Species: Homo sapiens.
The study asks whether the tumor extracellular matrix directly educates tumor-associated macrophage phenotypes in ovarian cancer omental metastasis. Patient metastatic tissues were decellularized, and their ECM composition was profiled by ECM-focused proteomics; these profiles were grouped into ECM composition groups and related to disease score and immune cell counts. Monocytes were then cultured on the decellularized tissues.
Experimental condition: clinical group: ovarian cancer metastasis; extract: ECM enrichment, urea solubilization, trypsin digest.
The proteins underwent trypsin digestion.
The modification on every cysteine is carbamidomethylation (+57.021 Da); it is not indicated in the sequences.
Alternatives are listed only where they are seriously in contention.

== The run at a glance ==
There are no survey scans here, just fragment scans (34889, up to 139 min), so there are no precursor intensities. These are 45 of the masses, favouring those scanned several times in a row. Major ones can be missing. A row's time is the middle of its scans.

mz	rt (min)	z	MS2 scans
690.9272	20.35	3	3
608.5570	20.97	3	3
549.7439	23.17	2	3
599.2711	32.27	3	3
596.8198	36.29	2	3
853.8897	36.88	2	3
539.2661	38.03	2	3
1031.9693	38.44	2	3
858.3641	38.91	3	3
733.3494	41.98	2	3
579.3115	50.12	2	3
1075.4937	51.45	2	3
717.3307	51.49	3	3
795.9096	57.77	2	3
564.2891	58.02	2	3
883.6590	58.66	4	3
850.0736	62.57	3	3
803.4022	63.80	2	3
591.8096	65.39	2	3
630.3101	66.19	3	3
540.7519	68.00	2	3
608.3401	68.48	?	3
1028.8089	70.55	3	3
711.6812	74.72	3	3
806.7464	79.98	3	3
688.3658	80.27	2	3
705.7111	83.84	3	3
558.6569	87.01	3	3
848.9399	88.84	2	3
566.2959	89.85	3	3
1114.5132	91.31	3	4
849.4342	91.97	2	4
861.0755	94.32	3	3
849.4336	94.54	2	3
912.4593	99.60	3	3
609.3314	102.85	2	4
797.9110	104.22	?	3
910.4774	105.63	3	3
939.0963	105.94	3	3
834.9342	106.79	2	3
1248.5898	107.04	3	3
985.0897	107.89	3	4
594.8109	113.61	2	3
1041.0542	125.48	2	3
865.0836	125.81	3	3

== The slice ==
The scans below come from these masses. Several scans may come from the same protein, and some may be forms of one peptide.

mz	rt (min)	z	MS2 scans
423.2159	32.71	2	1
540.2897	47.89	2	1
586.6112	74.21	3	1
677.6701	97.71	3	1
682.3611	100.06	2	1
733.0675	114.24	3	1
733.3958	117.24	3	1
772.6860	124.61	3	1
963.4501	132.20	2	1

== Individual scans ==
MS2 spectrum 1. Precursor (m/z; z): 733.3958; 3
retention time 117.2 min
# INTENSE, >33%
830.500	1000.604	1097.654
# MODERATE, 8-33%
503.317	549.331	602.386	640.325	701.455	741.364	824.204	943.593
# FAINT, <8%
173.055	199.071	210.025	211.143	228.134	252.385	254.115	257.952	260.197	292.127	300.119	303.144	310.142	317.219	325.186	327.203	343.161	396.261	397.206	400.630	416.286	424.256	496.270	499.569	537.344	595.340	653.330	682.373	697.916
Peaks accounted for:
ion	m/z
y2	260.197
y3	317.219
y4	416.286
y5	503.317
y6	602.386
y7	701.455
y8	830.500
y10	1000.604
y11	1097.654
y11^2	549.331
b2-18	199.071
b3-18	300.119
int. PL	211.143
int. LN	228.134
int. PLN	325.186
int. LNV	327.203
int. PGIQ(deam)	397.206
int. PLNV	424.256
Rank 1: DTTPLNVLCSPGIQ(deam)VVSVGIK, 0.99
From: Collagen alpha-1(VI) chain (COL6A1, P12109)

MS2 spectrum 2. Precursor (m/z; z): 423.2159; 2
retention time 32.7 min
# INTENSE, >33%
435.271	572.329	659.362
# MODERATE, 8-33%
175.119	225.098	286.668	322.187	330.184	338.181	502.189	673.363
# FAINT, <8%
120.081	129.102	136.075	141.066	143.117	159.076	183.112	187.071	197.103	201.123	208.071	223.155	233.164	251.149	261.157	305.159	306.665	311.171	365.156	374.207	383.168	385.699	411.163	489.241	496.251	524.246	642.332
Peaks accounted for:
ion	m/z
y1	175.119
y2	322.187
y3	435.271
y4	572.329
y4^2	286.668
y5	659.362
y5^2	330.184
b2	187.071
b4	411.163
b5	524.246
y2-17	305.159
y5-17	642.332
y6-18^2	385.699
a2	159.076
a4	383.168
a5	496.251
int. SH-28	197.103
int. HL-28	223.155
int. SH	225.098
int. LF-28	233.164
int. HL	251.149
int. LF	261.157
int. SHL	338.181
imm F	120.081
Rank 1: GESHLFR, 0.99
From: Collagen alpha-1(VI) chain (COL6A1, P12109)

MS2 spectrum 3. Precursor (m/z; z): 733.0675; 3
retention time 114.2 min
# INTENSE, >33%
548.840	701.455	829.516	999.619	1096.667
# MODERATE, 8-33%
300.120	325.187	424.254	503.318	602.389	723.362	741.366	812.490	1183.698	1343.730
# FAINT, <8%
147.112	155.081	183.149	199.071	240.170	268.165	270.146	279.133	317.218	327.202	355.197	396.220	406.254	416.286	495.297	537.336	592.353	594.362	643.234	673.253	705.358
Compared with scan 1, the neutral mass is about 0.98 Da lighter. Recurring here: that scan's y3, y4, y5, y6 and y7. Moved by the same mass, divided by the ion's charge: scan 1's y8 to 829.516, y10 to 999.619, y11 to 1096.667, y11^2 to 548.840.
Peaks accounted for:
ion	m/z
y1	147.112
y3	317.218
y4	416.286
y5	503.318
y6	602.389
y7	701.455
y8	829.516
y10	999.619
y11	1096.667
y11^2	548.840
y12	1183.698
y12^2	592.353
y13	1343.730
y8-17	812.490
y8-18^2	406.254
b2-18	199.071
b3-18	300.120
b7-18	723.362
int. PG	155.081
int. PGI	268.165
int. PLN	325.187
int. LNV	327.202
int. SPGI	355.197
int. PLNV	424.254
int. PLNVL	537.336
int. PGIQVV	594.362
Rank 1: DTTPLNVLCSPGIQVVSVGIK, 0.99
From: Collagen alpha-1(VI) chain (COL6A1, P12109)

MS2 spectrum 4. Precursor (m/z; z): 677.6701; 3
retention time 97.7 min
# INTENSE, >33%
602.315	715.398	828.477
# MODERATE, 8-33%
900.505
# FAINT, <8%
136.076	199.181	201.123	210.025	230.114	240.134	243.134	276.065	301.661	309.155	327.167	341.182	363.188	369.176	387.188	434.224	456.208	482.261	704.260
Peaks accounted for:
ion	m/z
y3	363.188
y4	434.224
y6	602.315
y6^2	301.661
y7	715.398
y8	828.477
b4	387.188
b4-18	369.176
b5-18	482.261
int. SI	201.123
int. AAS	230.114
int. PAA	240.134
int. LE	243.134
int. DC	276.065
int. PAAS	327.167
int. PAASE	456.208
Rank 1: EGSILEADCDILIPAASEK, 0.90
From: Glutamate dehydrogenase 1, mitochondrial (GLUD1, P00367)

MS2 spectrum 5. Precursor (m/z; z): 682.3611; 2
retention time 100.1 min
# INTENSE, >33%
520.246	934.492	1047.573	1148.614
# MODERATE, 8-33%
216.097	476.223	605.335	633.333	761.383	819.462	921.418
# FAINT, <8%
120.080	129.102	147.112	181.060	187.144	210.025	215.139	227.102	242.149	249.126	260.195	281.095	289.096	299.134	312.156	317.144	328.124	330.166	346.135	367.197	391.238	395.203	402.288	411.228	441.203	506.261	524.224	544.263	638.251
Peaks accounted for:
ion	m/z
y1	147.112
y2	260.195
y3	391.238
y4	506.261
y5	605.335
y7	819.462
y8	934.492
y9	1047.573
y10	1148.614
b2	216.097
b3	317.144
y1-18	129.102
b3-18	299.134
int. TI-28	187.144
int. TI	215.139
int. TID-18	312.156
int. TID	330.166
Rank 1: SQTIDTIVDMIK, 0.99
From: Collagen alpha-1(VI) chain (COL6A1, P12109)

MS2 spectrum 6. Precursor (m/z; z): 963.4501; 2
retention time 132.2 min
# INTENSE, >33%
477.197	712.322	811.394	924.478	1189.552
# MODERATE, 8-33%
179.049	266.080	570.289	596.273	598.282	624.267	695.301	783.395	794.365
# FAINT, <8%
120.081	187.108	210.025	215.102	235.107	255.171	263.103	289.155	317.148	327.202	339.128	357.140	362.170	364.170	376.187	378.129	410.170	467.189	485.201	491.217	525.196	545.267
Peaks accounted for:
ion	m/z
y1	179.049
y2	266.080
y11	1189.552
b2	215.102
b3	362.170
b4	477.197
b5	624.267
a2	187.108
a5	596.273
int. LNV	327.202
int. PGSD	357.140
int. DFI	376.187
int. FDF	410.170
int. PGSDQ	485.201
int. PGSDQL	598.282
imm F	120.081
Rank 1: DVFDFIPGSDQLNVISC, 0.90
From: Collagen alpha-1(VI) chain (COL6A1, P12109)

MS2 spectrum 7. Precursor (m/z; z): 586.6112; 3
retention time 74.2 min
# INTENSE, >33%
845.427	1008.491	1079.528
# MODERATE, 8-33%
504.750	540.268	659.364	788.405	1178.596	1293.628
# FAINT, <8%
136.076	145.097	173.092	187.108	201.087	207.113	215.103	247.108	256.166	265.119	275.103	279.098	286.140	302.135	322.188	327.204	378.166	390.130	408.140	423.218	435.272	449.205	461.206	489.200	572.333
Against scan 2, this peptide measures about 912.39 Da heavier. Recurring here: that scan's y2, y3, y4 and y5.
Peaks accounted for:
ion	m/z
y2	322.188
y3	435.272
y4	572.333
y5	659.364
y6	788.405
y7	845.427
y7^2	423.218
y8	1008.491
y8^2	504.750
y9	1079.528
y9^2	540.268
y10	1178.596
y11	1293.628
b2	173.092
b3	302.135
a2	145.097
int. DV-28	187.108
int. AE	201.087
int. DV	215.103
int. YD	279.098
int. DVA	286.140
int. YDV	378.166
int. EYD-18	390.130
int. EYD	408.140
int. YDVA	449.205
imm Y	136.076
Rank 1: TAEYDVAYGESHLFR, 0.99
From: Collagen alpha-1(VI) chain (COL6A1, P12109)

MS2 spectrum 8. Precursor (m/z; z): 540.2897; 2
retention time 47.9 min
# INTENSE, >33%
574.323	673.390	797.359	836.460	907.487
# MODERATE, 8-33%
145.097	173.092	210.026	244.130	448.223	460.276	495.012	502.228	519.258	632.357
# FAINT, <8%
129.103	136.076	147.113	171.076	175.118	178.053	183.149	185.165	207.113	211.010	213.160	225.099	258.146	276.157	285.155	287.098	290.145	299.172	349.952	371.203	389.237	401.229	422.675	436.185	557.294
Peaks accounted for:
ion	m/z
y1	147.113
y2	276.157
y3	389.237
y4	460.276
y5	574.323
y6	673.390
y7	836.460
y8	907.487
b2	173.092
b3	244.130
y1-18	129.103
y2-18	258.146
y5-17	557.294
a2	145.097
int. VNA	285.155
int. NAI	299.172
int. AYVN	448.223
imm Y	136.076
Rank 1: TAAYVNAIEK, 0.99
From: Glutamate dehydrogenase 1, mitochondrial (GLUD1, P00367) (or a close relative)

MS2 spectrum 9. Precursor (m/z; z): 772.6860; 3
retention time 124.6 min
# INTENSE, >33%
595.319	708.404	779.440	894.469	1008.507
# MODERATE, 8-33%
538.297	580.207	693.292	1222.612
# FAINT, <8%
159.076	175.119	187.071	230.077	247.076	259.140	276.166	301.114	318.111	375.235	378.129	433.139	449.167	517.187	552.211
Peaks accounted for:
ion	m/z
y1	175.119
y2	276.166
y3	375.235
y4	538.297
y5	595.319
y6	708.404
y7	779.440
y8	894.469
y9	1008.507
y11	1222.612
b2	187.071
b3	318.111
b4	433.139
b5	580.207
b6	693.292
y2-17	259.140
a2	159.076
a5	552.211
int. ND	230.077
int. MD	247.076
int. NDA	301.114
Rank 1: DAMDFINDATDVNDALGYVTR, 0.99
From: Collagen alpha-1(VI) chain (COL6A1, P12109)

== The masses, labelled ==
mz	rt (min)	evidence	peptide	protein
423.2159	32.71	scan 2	GESHLFR	COL6A1
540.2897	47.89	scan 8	TAAYVNAIEK	GLUD1 (or a close relative)
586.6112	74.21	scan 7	TAEYDVAYGESHLFR	COL6A1
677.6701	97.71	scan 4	EGSILEADCDILIPAASEK	GLUD1
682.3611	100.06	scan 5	SQTIDTIVDMIK	COL6A1
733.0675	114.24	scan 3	DTTPLNVLCSPGIQVVSVGIK	COL6A1
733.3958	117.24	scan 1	DTTPLNVLCSPGIQ(deam)VVSVGIK	COL6A1
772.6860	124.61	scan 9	DAMDFINDATDVNDALGYVTR	COL6A1
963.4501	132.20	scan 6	DVFDFIPGSDQLNVISC	COL6A1

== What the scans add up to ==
- Scans 1, 2, 3, 5, 6, 7 and 9: 6 peptides of Collagen alpha-1(VI) chain (COL6A1, P12109). These scans cover residues 229-240, 737-774, 905-925 and 991-1005 of its 1028 residues.
- Scans 4 and 8: 2 peptides of Glutamate dehydrogenase 1, mitochondrial (GLUD1, P00367). These scans cover residues 368-386 and 536-545 of its 558 residues. 1 of the peptides could also come from a close relative.